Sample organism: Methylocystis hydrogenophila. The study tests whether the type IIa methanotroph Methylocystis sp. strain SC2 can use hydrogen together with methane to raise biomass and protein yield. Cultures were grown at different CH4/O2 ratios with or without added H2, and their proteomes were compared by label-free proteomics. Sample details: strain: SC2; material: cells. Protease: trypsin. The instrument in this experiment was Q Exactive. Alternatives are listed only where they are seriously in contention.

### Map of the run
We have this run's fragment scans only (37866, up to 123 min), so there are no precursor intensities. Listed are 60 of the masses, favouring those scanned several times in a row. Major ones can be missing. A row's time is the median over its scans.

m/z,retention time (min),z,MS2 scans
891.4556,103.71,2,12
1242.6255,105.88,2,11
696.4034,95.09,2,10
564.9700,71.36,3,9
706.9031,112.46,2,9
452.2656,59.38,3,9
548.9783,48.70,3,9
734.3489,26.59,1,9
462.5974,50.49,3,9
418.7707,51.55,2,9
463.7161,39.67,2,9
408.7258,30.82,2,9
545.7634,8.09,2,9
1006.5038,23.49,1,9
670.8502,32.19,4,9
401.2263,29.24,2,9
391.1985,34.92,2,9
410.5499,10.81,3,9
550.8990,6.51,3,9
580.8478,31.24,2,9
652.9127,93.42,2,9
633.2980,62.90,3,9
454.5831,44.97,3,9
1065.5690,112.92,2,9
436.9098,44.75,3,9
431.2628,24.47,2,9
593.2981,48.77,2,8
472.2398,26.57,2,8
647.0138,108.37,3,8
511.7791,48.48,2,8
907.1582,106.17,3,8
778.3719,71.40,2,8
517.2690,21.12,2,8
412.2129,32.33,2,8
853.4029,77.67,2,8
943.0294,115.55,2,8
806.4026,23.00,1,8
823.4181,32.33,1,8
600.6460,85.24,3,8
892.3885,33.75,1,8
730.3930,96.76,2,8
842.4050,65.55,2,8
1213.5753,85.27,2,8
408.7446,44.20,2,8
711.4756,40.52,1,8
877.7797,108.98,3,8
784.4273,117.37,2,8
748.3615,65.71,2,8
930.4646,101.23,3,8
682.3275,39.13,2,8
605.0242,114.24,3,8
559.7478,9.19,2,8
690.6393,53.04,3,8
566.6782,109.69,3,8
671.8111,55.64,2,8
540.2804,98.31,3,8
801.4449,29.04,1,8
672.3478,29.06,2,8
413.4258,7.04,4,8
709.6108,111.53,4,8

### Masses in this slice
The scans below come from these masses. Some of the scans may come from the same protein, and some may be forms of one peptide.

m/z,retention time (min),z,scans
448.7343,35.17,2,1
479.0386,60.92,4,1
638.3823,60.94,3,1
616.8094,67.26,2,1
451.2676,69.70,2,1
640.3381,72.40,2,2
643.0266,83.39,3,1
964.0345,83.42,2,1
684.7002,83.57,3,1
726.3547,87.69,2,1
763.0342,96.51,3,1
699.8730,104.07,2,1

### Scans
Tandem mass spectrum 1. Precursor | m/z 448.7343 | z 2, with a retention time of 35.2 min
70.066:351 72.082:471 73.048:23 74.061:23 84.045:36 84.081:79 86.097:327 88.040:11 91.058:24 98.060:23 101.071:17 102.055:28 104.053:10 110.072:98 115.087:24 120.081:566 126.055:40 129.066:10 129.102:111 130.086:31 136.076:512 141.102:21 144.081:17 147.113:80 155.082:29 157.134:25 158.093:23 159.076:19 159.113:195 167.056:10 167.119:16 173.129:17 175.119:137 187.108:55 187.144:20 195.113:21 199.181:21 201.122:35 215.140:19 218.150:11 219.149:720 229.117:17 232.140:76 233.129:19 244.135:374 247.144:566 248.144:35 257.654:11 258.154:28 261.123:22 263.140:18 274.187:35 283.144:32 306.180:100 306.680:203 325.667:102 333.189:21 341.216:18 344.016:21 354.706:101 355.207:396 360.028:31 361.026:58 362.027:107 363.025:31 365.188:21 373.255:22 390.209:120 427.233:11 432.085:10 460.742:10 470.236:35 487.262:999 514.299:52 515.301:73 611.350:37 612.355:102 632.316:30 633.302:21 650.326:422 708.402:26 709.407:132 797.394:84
What it could be:
* VFYPGTGR (confident)
Source protein: TonB-dependent receptor (F7D13_11190, A0ABX6EID4, Methylocystis rosea)
Interpreted peaks: {"immonium P": 70.066, "immonium V": 72.082, "immonium T": 74.061, "immonium F": 120.081, "immonium Y": 136.076, "int(PG)": 155.082, "y1-NH3": 158.093, "int(GT)": 159.076, "y1": 175.119, "a2": 219.149, "y2": 232.140, "int(YP-CO)": 233.129, "y5^2+": 244.135, "b2": 247.144, "int(YP)": 261.123, "y6^2+": 325.667, "y3": 333.189, "y4": 390.209, "y5-NH3": 470.236, "y5": 487.262, "y6-H2O": 632.316, "y6-NH3": 633.302, "y6": 650.326, "y7": 797.394}

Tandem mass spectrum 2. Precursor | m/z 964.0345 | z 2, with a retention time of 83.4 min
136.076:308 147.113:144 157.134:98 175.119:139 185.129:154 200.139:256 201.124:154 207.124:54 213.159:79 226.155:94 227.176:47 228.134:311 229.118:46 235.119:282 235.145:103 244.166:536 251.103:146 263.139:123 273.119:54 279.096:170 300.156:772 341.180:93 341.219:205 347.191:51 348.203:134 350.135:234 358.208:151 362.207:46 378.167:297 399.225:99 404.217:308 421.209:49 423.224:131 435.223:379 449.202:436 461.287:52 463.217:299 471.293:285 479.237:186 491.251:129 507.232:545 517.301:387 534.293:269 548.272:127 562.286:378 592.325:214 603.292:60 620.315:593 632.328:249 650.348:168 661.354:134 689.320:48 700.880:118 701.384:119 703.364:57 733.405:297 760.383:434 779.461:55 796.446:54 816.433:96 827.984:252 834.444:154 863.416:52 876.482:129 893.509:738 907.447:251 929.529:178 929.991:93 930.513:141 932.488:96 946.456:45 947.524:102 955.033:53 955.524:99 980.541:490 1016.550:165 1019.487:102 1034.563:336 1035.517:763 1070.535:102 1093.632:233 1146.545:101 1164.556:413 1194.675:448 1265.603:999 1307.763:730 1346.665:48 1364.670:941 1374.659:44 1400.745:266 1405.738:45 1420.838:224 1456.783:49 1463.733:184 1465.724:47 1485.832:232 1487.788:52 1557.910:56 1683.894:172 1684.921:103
What it could be:
* SANPHILTLSPPLDLNPK (confident)
Source protein: NAD(P)-dependent oxidoreductase (F7D13_05005, A0ABX6EF87, Methylocystis rosea)
Interpreted peaks: {"y1": 147.113, "y2-H2O": 226.155, "y2": 244.166, "b3": 273.119, "y3-NH3": 341.180, "int(PHI)": 348.203, "y3": 358.208, "int(TLSP)": 399.225, "int(PPLD)": 423.224, "int(PHIL)": 461.287, "y4": 471.293, "a5": 479.237, "b5": 507.232, "a6": 592.325, "b6-NH3": 603.292, "b6": 620.315, "int(PPLDLN)": 650.348, "b7": 733.405, "y14^2+": 779.461, "y7": 796.446, "b8-H2O": 816.433, "y15^2+": 827.984, "b8": 834.444, "y8-NH3": 876.482, "y8": 893.509, "b9-H2O": 929.529, "b9-NH3": 930.513, "b9": 947.524, "precursor-H2O^2+": 955.033, "precursor-NH3^2+": 955.524, "y9": 980.541, "b10-H2O": 1016.550, "b10": 1034.563, "y10": 1093.632, "y11": 1194.675, "y12": 1307.763, "y13": 1420.838, "b14": 1456.783, "y14": 1557.910, "b16": 1683.894}

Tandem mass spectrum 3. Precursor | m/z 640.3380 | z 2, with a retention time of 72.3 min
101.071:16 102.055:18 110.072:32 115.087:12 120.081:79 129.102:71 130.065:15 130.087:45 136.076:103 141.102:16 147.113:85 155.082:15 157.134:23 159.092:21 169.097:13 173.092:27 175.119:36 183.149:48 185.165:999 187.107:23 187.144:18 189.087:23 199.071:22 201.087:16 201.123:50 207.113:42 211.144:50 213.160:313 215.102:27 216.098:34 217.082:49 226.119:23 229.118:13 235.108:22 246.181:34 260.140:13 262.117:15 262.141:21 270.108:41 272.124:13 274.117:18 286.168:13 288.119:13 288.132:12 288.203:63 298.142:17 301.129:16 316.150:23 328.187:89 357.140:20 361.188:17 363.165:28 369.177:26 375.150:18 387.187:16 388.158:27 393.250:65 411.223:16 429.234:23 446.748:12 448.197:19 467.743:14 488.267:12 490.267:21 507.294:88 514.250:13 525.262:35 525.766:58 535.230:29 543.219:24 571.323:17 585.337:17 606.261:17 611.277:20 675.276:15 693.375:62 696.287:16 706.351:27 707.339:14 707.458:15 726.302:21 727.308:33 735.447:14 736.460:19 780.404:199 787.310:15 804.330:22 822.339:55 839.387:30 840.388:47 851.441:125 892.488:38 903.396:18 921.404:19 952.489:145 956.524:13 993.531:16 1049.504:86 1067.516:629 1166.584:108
What it could be:
* IVDTASWNFVK (confident)
Source protein: Uncharacterized protein (EHO51_10740, A0A3G8M7L3, Methylocystis rosea)
Interpreted peaks: {"immonium F": 120.081, "y1-H2O": 129.102, "y1-NH3": 130.087, "y1": 147.113, "int(TA-H2O)": 155.082, "immonium W": 159.092, "int(TA)": 173.092, "a2": 185.165, "int(VD-CO)": 187.107, "int(DT-CO)": 189.087, "int(DT-H2O)": 199.071, "b2": 213.160, "int(VD)": 215.102, "int(DT)": 217.082, "y2": 246.181, "int(NF)": 262.117, "int(DTA-H2O)": 270.108, "int(SW)": 274.117, "int(DTA)": 288.119, "int(VDT-H2O)": 298.142, "int(WN)": 301.129, "int(VDT)": 316.150, "b3": 328.187, "int(NFV)": 361.188, "int(DTAS)": 375.150, "int(VDTA)": 387.187, "int(SWN)": 388.158, "y3": 393.250, "b4-H2O": 411.223, "b4": 429.234, "int(WNF)": 448.197, "y8-H2O^2+": 467.743, "y4-NH3": 490.267, "y4": 507.294, "int(SWNF)": 535.230, "y5": 693.375, "y6": 780.404, "y7": 851.441, "y8": 952.489, "y9-H2O": 1049.504, "y9": 1067.516, "y10": 1166.584}

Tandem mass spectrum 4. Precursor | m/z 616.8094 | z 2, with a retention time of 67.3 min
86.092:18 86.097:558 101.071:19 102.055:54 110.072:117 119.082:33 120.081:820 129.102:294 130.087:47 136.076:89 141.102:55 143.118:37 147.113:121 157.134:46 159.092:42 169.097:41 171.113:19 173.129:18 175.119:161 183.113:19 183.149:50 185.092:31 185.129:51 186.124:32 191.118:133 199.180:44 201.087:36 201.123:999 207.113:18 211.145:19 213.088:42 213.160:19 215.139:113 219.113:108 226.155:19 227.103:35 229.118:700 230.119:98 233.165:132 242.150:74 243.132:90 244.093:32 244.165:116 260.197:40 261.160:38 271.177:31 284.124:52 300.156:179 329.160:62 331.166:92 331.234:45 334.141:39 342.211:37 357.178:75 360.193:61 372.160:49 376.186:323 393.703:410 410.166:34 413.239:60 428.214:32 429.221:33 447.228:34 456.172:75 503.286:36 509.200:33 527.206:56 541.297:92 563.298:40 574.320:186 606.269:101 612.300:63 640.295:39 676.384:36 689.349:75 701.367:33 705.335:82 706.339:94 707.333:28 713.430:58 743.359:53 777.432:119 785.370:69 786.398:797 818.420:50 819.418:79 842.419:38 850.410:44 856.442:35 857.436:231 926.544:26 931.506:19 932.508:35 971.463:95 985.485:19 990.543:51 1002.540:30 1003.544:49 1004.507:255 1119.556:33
What it could be:
* DIFAPDAGDALK (confident)
Source protein: TonB-dependent receptor (F7D13_11190, A0ABX6EID4, Methylocystis rosea)
Interpreted peaks: {"immonium L/I": 86.097, "immonium F": 120.081, "y1-H2O": 129.102, "y1-NH3": 130.087, "int(AP-CO)": 141.102, "y1": 147.113, "int(AL-CO)": 157.134, "int(AP)": 169.097, "int(PD-CO)": 185.092, "int(AL)": 185.129, "int(FA-CO)": 191.118, "a2": 201.123, "int(PD)": 213.088, "int(FA)": 219.113, "b2": 229.118, "int(IF-CO)": 233.165, "int(DAG)": 244.093, "y2": 260.197, "int(IF)": 261.160, "int(APD)": 284.124, "int(DAL)": 300.156, "y3": 331.234, "int(GDAL)": 357.178, "b3": 376.186, "y8^2+": 393.703, "y9^2+": 429.221, "b4": 447.228, "int(PDAGD)": 456.172, "y5": 503.286, "int(PDAGDA)": 527.206, "y6": 574.320, "y7": 689.349, "y8": 786.398, "y9": 857.436, "y10": 1004.507}

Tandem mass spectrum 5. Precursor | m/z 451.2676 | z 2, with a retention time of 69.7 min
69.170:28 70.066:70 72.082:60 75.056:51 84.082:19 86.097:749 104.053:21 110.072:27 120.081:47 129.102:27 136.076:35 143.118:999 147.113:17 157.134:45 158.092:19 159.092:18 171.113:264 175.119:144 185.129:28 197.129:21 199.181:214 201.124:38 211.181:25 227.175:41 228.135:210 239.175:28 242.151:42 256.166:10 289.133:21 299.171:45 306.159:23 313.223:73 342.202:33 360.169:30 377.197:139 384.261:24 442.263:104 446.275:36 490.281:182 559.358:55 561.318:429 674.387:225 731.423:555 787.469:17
What it could be:
* GIGLAIAMR (confident)
Source protein: NAD(P)-dependent oxidoreductase (F7D13_05005, A0ABX6EF87, Methylocystis rosea)
Interpreted peaks: {"immonium L/I": 86.097, "immonium M": 104.053, "a2": 143.118, "int(LA-CO)": 157.134, "y1-NH3": 158.092, "b2": 171.113, "y1": 175.119, "int(LA)": 185.129, "b3": 228.135, "int(GLA)": 242.151, "int(AIA)": 256.166, "y2-NH3": 289.133, "y2": 306.159, "y3-NH3": 360.169, "y3": 377.197, "precursor-H2O^2+": 442.263, "y4": 490.281, "y5": 561.318, "y7": 731.423}

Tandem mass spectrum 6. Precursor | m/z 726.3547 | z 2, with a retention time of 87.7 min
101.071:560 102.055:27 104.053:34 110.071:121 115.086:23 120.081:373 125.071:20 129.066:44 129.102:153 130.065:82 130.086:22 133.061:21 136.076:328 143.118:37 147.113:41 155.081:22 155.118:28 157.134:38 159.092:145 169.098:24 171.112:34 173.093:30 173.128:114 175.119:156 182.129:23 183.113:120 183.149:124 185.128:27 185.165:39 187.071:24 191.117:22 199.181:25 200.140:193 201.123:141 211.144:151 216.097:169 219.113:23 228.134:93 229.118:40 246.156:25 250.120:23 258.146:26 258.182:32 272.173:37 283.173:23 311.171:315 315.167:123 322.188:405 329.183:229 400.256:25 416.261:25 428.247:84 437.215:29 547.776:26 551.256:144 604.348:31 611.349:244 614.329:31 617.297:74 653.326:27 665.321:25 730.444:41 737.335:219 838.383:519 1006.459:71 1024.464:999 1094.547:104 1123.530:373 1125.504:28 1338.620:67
What it could be:
* LSQVWTWNDFR (confident)
Source protein: TonB-dependent receptor (F7D13_11190, A0ABX6EID4, Methylocystis rosea)
Interpreted peaks: {"immonium Q": 101.071, "immonium F": 120.081, "immonium W": 159.092, "a2": 173.128, "y1": 175.119, "b2-H2O": 183.113, "int(QV-CO)": 200.140, "b2": 201.123, "int(SQ)": 216.097, "int(QV)": 228.134, "b3-H2O": 311.171, "int(SQV)": 315.167, "y2": 322.188, "b3": 329.183, "a4": 400.256, "b4": 428.247, "y3": 437.215, "y4": 551.256, "b5": 614.329, "y9-H2O^2+": 617.297, "y5": 737.335, "y6": 838.383, "y7-H2O": 1006.459, "y7": 1024.464, "y8": 1123.530, "y10": 1338.620}

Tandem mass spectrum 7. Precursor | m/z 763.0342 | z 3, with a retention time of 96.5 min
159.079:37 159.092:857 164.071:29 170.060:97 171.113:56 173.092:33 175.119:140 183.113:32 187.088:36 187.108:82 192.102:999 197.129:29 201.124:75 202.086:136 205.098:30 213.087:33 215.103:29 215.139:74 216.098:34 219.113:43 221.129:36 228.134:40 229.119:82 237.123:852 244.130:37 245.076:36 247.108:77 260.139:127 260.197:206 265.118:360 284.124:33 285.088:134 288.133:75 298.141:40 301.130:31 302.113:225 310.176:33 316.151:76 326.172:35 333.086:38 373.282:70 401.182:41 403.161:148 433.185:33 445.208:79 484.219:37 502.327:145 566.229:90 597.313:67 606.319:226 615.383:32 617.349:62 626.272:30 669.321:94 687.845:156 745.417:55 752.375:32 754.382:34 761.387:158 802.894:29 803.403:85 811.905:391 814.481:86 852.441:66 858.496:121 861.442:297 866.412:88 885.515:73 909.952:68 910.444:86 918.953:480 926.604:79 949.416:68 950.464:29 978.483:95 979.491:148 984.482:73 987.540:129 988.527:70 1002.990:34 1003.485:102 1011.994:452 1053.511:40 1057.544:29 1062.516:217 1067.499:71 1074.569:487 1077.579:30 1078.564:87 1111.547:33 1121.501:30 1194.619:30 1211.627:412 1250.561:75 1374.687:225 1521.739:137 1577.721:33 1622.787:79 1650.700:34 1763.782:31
What it could be:
* YTWDVTFYHSELQDELLK (confident)
Source protein: TonB-dependent receptor (F7D13_11190, A0ABX6EID4, Methylocystis rosea)
Interpreted peaks: {"immonium W": 159.092, "int(VT-H2O)": 183.113, "int(DV-CO)": 187.108, "int(VT)": 201.124, "int(DV)": 215.103, "a2": 237.123, "int(DE)": 245.076, "b2-H2O": 247.108, "int(TW-CO)": 260.139, "y2": 260.197, "b2": 265.118, "int(TW)": 288.133, "int(DVT-H2O)": 298.141, "int(YH)": 301.130, "int(WD)": 302.113, "int(DVT)": 316.151, "y3": 373.282, "int(WDV)": 401.182, "int(TWD)": 403.161, "b3-H2O": 433.185, "y4": 502.327, "b4": 566.229, "y10-H2O^2+": 597.313, "y10^2+": 606.319, "y5": 617.349, "y11^2+": 687.845, "y6": 745.417, "y12-H2O^2+": 752.375, "y12^2+": 761.387, "y13-H2O^2+": 802.894, "y13-NH3^2+": 803.403, "y13^2+": 811.905, "y14-H2O^2+": 852.441, "y7": 858.496, "y14^2+": 861.442, "y15-H2O^2+": 909.952, "y15-NH3^2+": 910.444, "y15^2+": 918.953, "b15-NH3^2+": 949.416, "y8": 987.540, "y16-H2O^2+": 1002.990, "y16-NH3^2+": 1003.485, "y16^2+": 1011.994, "y17-H2O^2+": 1053.511, "y9-NH3": 1057.544, "y17^2+": 1062.516, "y9": 1074.569, "y10-NH3": 1194.619, "y10": 1211.627, "y11": 1374.687, "y12": 1521.739, "y13": 1622.787}

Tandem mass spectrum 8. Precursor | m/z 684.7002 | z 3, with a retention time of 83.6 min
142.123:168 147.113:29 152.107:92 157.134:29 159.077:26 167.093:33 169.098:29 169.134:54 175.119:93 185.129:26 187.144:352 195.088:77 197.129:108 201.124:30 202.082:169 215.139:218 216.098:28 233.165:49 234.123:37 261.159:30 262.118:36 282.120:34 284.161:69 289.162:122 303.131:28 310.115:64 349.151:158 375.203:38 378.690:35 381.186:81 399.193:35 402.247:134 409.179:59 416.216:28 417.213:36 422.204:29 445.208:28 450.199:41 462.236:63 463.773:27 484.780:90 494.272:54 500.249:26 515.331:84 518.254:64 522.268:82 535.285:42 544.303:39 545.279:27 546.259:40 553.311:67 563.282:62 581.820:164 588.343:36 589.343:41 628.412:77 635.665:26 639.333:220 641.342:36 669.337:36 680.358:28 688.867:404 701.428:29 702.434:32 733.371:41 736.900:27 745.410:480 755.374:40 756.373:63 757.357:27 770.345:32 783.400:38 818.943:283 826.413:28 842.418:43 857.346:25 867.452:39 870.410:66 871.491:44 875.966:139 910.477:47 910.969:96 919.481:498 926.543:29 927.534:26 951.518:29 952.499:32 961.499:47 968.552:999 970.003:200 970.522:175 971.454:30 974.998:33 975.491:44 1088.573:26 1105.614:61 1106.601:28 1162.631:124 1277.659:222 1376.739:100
What it could be:
* LTSNFLVDGHPNELILGGR (confident)
Source protein: TonB-dependent receptor (F7D13_11190, A0ABX6EID4, Methylocystis rosea)
Interpreted peaks: {"int(GH-CO)": 167.093, "y1": 175.119, "a2": 187.144, "int(GH)": 195.088, "b2-H2O": 197.129, "int(SN)": 202.082, "b2": 215.139, "int(FL-CO)": 233.165, "int(NF-CO)": 234.123, "int(FL)": 261.159, "int(NF)": 262.118, "b3-H2O": 284.161, "y3": 289.162, "int(TSN)": 303.131, "int(DGH)": 310.115, "int(SNF)": 349.151, "int(NFL)": 375.203, "y4": 402.247, "b4": 416.216, "int(TSNF)": 450.199, "int(SNFL)": 462.236, "y9^2+": 484.780, "y5": 515.331, "a5": 535.285, "y10-H2O^2+": 544.303, "b5-NH3": 546.259, "y10^2+": 553.311, "b5": 563.282, "y11^2+": 581.820, "y6": 628.412, "y12^2+": 639.333, "y13-NH3^2+": 680.358, "y13^2+": 688.867, "y14-NH3^2+": 736.900, "y14^2+": 745.410, "y15^2+": 818.943, "y16-NH3^2+": 867.452, "y16^2+": 875.966, "y17-H2O^2+": 910.477, "y17^2+": 919.481, "y9-NH3": 951.518, "y18-NH3^2+": 961.499, "y9": 968.552, "y18^2+": 970.003, "y10": 1105.614, "y11": 1162.631, "y12": 1277.659, "y13": 1376.739}

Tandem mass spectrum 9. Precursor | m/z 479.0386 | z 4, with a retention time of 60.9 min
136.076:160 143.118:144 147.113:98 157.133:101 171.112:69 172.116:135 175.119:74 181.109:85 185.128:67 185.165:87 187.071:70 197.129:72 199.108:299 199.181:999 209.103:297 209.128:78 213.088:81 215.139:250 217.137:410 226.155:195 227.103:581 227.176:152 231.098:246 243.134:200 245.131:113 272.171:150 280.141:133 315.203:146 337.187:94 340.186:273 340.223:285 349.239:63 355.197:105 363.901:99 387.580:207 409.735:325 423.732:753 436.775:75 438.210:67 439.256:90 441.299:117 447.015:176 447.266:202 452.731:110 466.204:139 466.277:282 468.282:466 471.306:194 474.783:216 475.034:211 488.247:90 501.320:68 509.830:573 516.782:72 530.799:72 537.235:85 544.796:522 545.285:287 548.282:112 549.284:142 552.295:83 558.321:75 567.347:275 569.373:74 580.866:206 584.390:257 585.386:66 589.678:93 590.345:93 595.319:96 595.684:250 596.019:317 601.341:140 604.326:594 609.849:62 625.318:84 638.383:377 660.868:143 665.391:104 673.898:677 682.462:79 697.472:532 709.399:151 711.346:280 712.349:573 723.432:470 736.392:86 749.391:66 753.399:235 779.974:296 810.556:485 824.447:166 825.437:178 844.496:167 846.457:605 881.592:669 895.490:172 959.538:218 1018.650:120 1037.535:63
What it could be:
* KPEIVADAAHAILIRPAK (confident)
Source protein: NAD(P)-dependent oxidoreductase (F7D13_05005, A0ABX6EF87, Methylocystis rosea)
Interpreted peaks: {"y1": 147.113, "b2-NH3": 209.128, "b2": 226.155, "int(AAH)": 280.141, "y3": 315.203, "b3-H2O": 337.187, "int(PEI)": 340.186, "y9^3+": 340.223, "y6^2+": 349.239, "b3": 355.197, "y10^3+": 363.901, "y11^3+": 387.580, "int(PEIV)": 439.256, "y8^2+": 441.299, "y17^4+": 447.015, "y17^4+ M+1": 447.266, "b4": 468.282, "y4": 471.306, "precursor-NH3^4+": 474.783, "precursor-NH3^4+ M+1": 475.034, "y9-NH3^2+": 501.320, "y9^2+": 509.830, "b10^2+": 516.782, "b11^2+": 552.295, "b5": 567.347, "y11^2+": 580.866, "y5": 584.390, "b17^3+": 589.678, "y17^3+": 595.684, "y17^3+ M+1": 596.019, "int(PEIVAD)": 625.318, "b6": 638.383, "y13^2+": 673.898, "y6": 697.472, "y14^2+": 723.432, "b7-NH3": 736.392, "y15^2+": 779.974, "y7": 810.556, "b8": 824.447, "y16^2+": 844.496, "y8": 881.592, "b9": 895.490, "y9": 1018.650}

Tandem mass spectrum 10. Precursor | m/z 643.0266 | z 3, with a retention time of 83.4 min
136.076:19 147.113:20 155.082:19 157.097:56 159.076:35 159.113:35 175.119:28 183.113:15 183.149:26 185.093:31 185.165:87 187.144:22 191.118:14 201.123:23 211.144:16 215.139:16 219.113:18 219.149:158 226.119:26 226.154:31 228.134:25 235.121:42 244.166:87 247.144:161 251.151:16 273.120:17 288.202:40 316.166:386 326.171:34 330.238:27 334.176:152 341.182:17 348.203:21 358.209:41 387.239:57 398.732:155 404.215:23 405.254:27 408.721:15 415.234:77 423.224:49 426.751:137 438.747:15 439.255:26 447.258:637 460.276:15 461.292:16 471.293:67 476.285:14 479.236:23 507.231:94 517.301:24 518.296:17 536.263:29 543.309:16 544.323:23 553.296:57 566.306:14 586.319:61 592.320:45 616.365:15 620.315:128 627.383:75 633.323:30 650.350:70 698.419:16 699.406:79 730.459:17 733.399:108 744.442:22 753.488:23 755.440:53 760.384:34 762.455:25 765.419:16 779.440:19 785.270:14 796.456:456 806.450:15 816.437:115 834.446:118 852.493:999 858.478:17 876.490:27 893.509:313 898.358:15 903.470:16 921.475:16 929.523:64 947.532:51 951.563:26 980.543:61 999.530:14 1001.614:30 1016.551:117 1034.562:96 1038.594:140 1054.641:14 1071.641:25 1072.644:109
The same neutral mass as scan 2, in a different charge state and at about the same time. The peaks in common include that scan's b10, y1, y2, y3, y4, y7, y8 and y9.
What it could be:
* SANPHILTLSPPLDLNPK (confident)
Source protein: NAD(P)-dependent oxidoreductase (F7D13_05005, A0ABX6EF87, Methylocystis rosea)
Interpreted peaks: {"y1": 147.113, "int(SP-CO)": 157.097, "b2": 159.076, "int(LS-H2O)": 183.113, "int(PL-CO)": 183.149, "int(SP)": 185.093, "int(LT-CO)": 187.144, "int(LS)": 201.123, "int(PL)": 211.144, "int(LT)": 215.139, "y2-H2O": 226.154, "int(LN)": 228.134, "y2": 244.166, "int(HI)": 251.151, "b3": 273.120, "int(PLD)": 326.171, "y3-NH3": 341.182, "int(PHI)": 348.203, "y3": 358.209, "y7^2+": 398.732, "b8-H2O^2+": 408.721, "int(PPLD)": 423.224, "y8-NH3^2+": 438.747, "int(PLDL)": 439.255, "y8^2+": 447.258, "y4": 471.293, "a5": 479.236, "b5": 507.231, "int(PLDLN)": 553.296, "b11^2+": 566.306, "y5": 586.319, "a6": 592.320, "b6": 620.315, "int(PPLDLN)": 650.350, "y6": 699.406, "b7": 733.399, "y7": 796.456, "a8": 806.450, "b8-H2O": 816.437, "b8": 834.446, "y8-NH3": 876.490, "y8": 893.509, "b9-H2O": 929.523, "b9": 947.532, "y9": 980.543, "b10-H2O": 1016.551, "b10": 1034.562}

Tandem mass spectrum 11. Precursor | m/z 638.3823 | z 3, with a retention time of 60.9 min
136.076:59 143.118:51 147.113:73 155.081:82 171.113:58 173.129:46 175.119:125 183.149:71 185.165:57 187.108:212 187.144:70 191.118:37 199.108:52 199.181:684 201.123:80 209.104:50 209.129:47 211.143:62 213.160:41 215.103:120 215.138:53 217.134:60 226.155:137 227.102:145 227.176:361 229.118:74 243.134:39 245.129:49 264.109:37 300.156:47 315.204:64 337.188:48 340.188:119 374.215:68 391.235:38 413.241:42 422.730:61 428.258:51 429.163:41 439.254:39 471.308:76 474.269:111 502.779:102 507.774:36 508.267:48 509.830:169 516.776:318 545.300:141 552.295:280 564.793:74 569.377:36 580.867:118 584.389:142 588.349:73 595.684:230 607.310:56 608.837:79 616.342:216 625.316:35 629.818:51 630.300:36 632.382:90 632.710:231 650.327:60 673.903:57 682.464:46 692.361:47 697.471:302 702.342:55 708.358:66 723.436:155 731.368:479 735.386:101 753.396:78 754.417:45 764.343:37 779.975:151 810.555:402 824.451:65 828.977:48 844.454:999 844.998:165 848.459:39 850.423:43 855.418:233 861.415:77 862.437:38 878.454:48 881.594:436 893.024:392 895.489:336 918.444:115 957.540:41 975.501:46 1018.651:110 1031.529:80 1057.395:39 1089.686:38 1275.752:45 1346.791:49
The same neutral mass as scan 9, at another charge and at about the same time. The peaks in common include scan 9's y8, y9, y9^2+, y11^2+, y13^2+, y14^2+, y15^2+ and y17^3+.
What it could be:
* KPEIVADAAHAILIRPAK (confident)
Source protein: NAD(P)-dependent oxidoreductase (F7D13_05005, A0ABX6EF87, Methylocystis rosea)
Interpreted peaks: {"y1": 147.113, "y2-NH3": 201.123, "b2-NH3": 209.129, "b2": 226.155, "y3": 315.204, "b3-H2O": 337.188, "int(PEI)": 340.188, "int(EIVA)": 413.241, "int(PEIV)": 439.254, "y4": 471.308, "b10-H2O^2+": 507.774, "b10-NH3^2+": 508.267, "y9^2+": 509.830, "b10^2+": 516.776, "b11^2+": 552.295, "y11^2+": 580.867, "y5": 584.389, "y17^3+": 595.684, "b12^2+": 608.837, "int(PEIVAD)": 625.316, "precursor-H2O^3+": 632.382, "precursor-NH3^3+": 632.710, "y13^2+": 673.903, "y6": 697.471, "y14^2+": 723.436, "y15^2+": 779.975, "y7": 810.555, "b8": 824.451, "b9-NH3": 878.454, "y8": 881.594, "y17^2+": 893.024, "b9": 895.489, "y9": 1018.651, "y10": 1089.686, "y12": 1275.752, "y13": 1346.791}

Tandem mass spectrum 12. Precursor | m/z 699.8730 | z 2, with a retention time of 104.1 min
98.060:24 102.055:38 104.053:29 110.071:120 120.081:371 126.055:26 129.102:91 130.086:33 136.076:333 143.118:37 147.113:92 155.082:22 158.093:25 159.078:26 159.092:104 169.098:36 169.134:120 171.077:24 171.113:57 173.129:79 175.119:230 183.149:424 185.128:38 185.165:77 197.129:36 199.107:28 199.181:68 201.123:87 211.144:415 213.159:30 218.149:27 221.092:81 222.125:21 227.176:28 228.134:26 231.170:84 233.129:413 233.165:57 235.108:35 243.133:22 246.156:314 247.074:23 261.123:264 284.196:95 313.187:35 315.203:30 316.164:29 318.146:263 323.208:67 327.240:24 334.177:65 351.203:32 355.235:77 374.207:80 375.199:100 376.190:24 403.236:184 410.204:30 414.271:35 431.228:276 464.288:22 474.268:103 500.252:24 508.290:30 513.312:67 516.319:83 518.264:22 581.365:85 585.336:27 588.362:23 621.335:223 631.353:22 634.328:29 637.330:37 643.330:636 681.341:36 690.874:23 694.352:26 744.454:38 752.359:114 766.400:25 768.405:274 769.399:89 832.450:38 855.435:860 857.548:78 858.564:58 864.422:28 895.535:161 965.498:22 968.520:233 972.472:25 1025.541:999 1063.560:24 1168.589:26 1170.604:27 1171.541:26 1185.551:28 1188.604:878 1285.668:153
What it could be:
* LPYGLSFFVEAR (confident)
Source protein: TonB-dependent receptor (F7D13_11190, A0ABX6EID4, Methylocystis rosea)
Interpreted peaks: {"immonium E": 102.055, "immonium F": 120.081, "immonium Y": 136.076, "int(GL-CO)": 143.118, "y1-NH3": 158.093, "int(GL)": 171.113, "int(LS-CO)": 173.129, "y1": 175.119, "a2": 183.149, "int(LS)": 201.123, "b2": 211.144, "int(YG)": 221.092, "int(PY-CO)": 233.129, "int(SF)": 235.108, "y2": 246.156, "int(PY)": 261.123, "int(PYG)": 318.146, "int(YGL)": 334.177, "b3": 374.207, "y3": 375.199, "y6-NH3^2+": 376.190, "a4": 403.236, "b4": 431.228, "y4": 474.268, "int(PYGLS)": 518.264, "y5": 621.335, "y11-H2O^2+": 634.328, "y11^2+": 643.330, "precursor-H2O^2+": 690.874, "y6": 768.405, "y7": 855.435, "y8": 968.520, "y9": 1025.541, "y10-H2O": 1170.604, "y10": 1188.604, "y11": 1285.668}

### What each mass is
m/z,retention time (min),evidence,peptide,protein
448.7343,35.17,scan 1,VFYPGTGR,TonB-dependent receptor (A0ABX6EID4)
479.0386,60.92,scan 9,KPEIVADAAHAILIRPAK,NAD(P)-dependent oxidoreductase (A0ABX6EF87)
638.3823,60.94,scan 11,KPEIVADAAHAILIRPAK,NAD(P)-dependent oxidoreductase (A0ABX6EF87)
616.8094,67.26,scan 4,DIFAPDAGDALK,TonB-dependent receptor (A0ABX6EID4)
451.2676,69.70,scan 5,GIGLAIAMR,NAD(P)-dependent oxidoreductase (A0ABX6EF87)
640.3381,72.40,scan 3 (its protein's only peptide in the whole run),IVDTASWNFVK,Uncharacterized protein (A0A3G8M7L3) (rests on one peptide)
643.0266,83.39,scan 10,SANPHILTLSPPLDLNPK,NAD(P)-dependent oxidoreductase (A0ABX6EF87)
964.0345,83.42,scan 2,SANPHILTLSPPLDLNPK,NAD(P)-dependent oxidoreductase (A0ABX6EF87)
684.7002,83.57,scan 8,LTSNFLVDGHPNELILGGR,TonB-dependent receptor (A0ABX6EID4)
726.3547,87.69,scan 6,LSQVWTWNDFR,TonB-dependent receptor (A0ABX6EID4)
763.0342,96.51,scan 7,YTWDVTFYHSELQDELLK,TonB-dependent receptor (A0ABX6EID4)
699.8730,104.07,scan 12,LPYGLSFFVEAR,TonB-dependent receptor (A0ABX6EID4)

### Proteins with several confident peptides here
- Scans 1, 4, 6, 7, 8 and 12: 6 peptides of TonB-dependent receptor (F7D13_11190, A0ABX6EID4, Methylocystis rosea). These scans cover residues 374-392, 590-607, 642-664, 733-744 and 768-775 of its 785 residues.
- Scans 2, 5, 9, 10 and 11: 3 peptides of NAD(P)-dependent oxidoreductase (F7D13_05005, A0ABX6EF87, Methylocystis rosea). These scans cover residues 22-30, 144-161 and 223-240 of its 295 residues.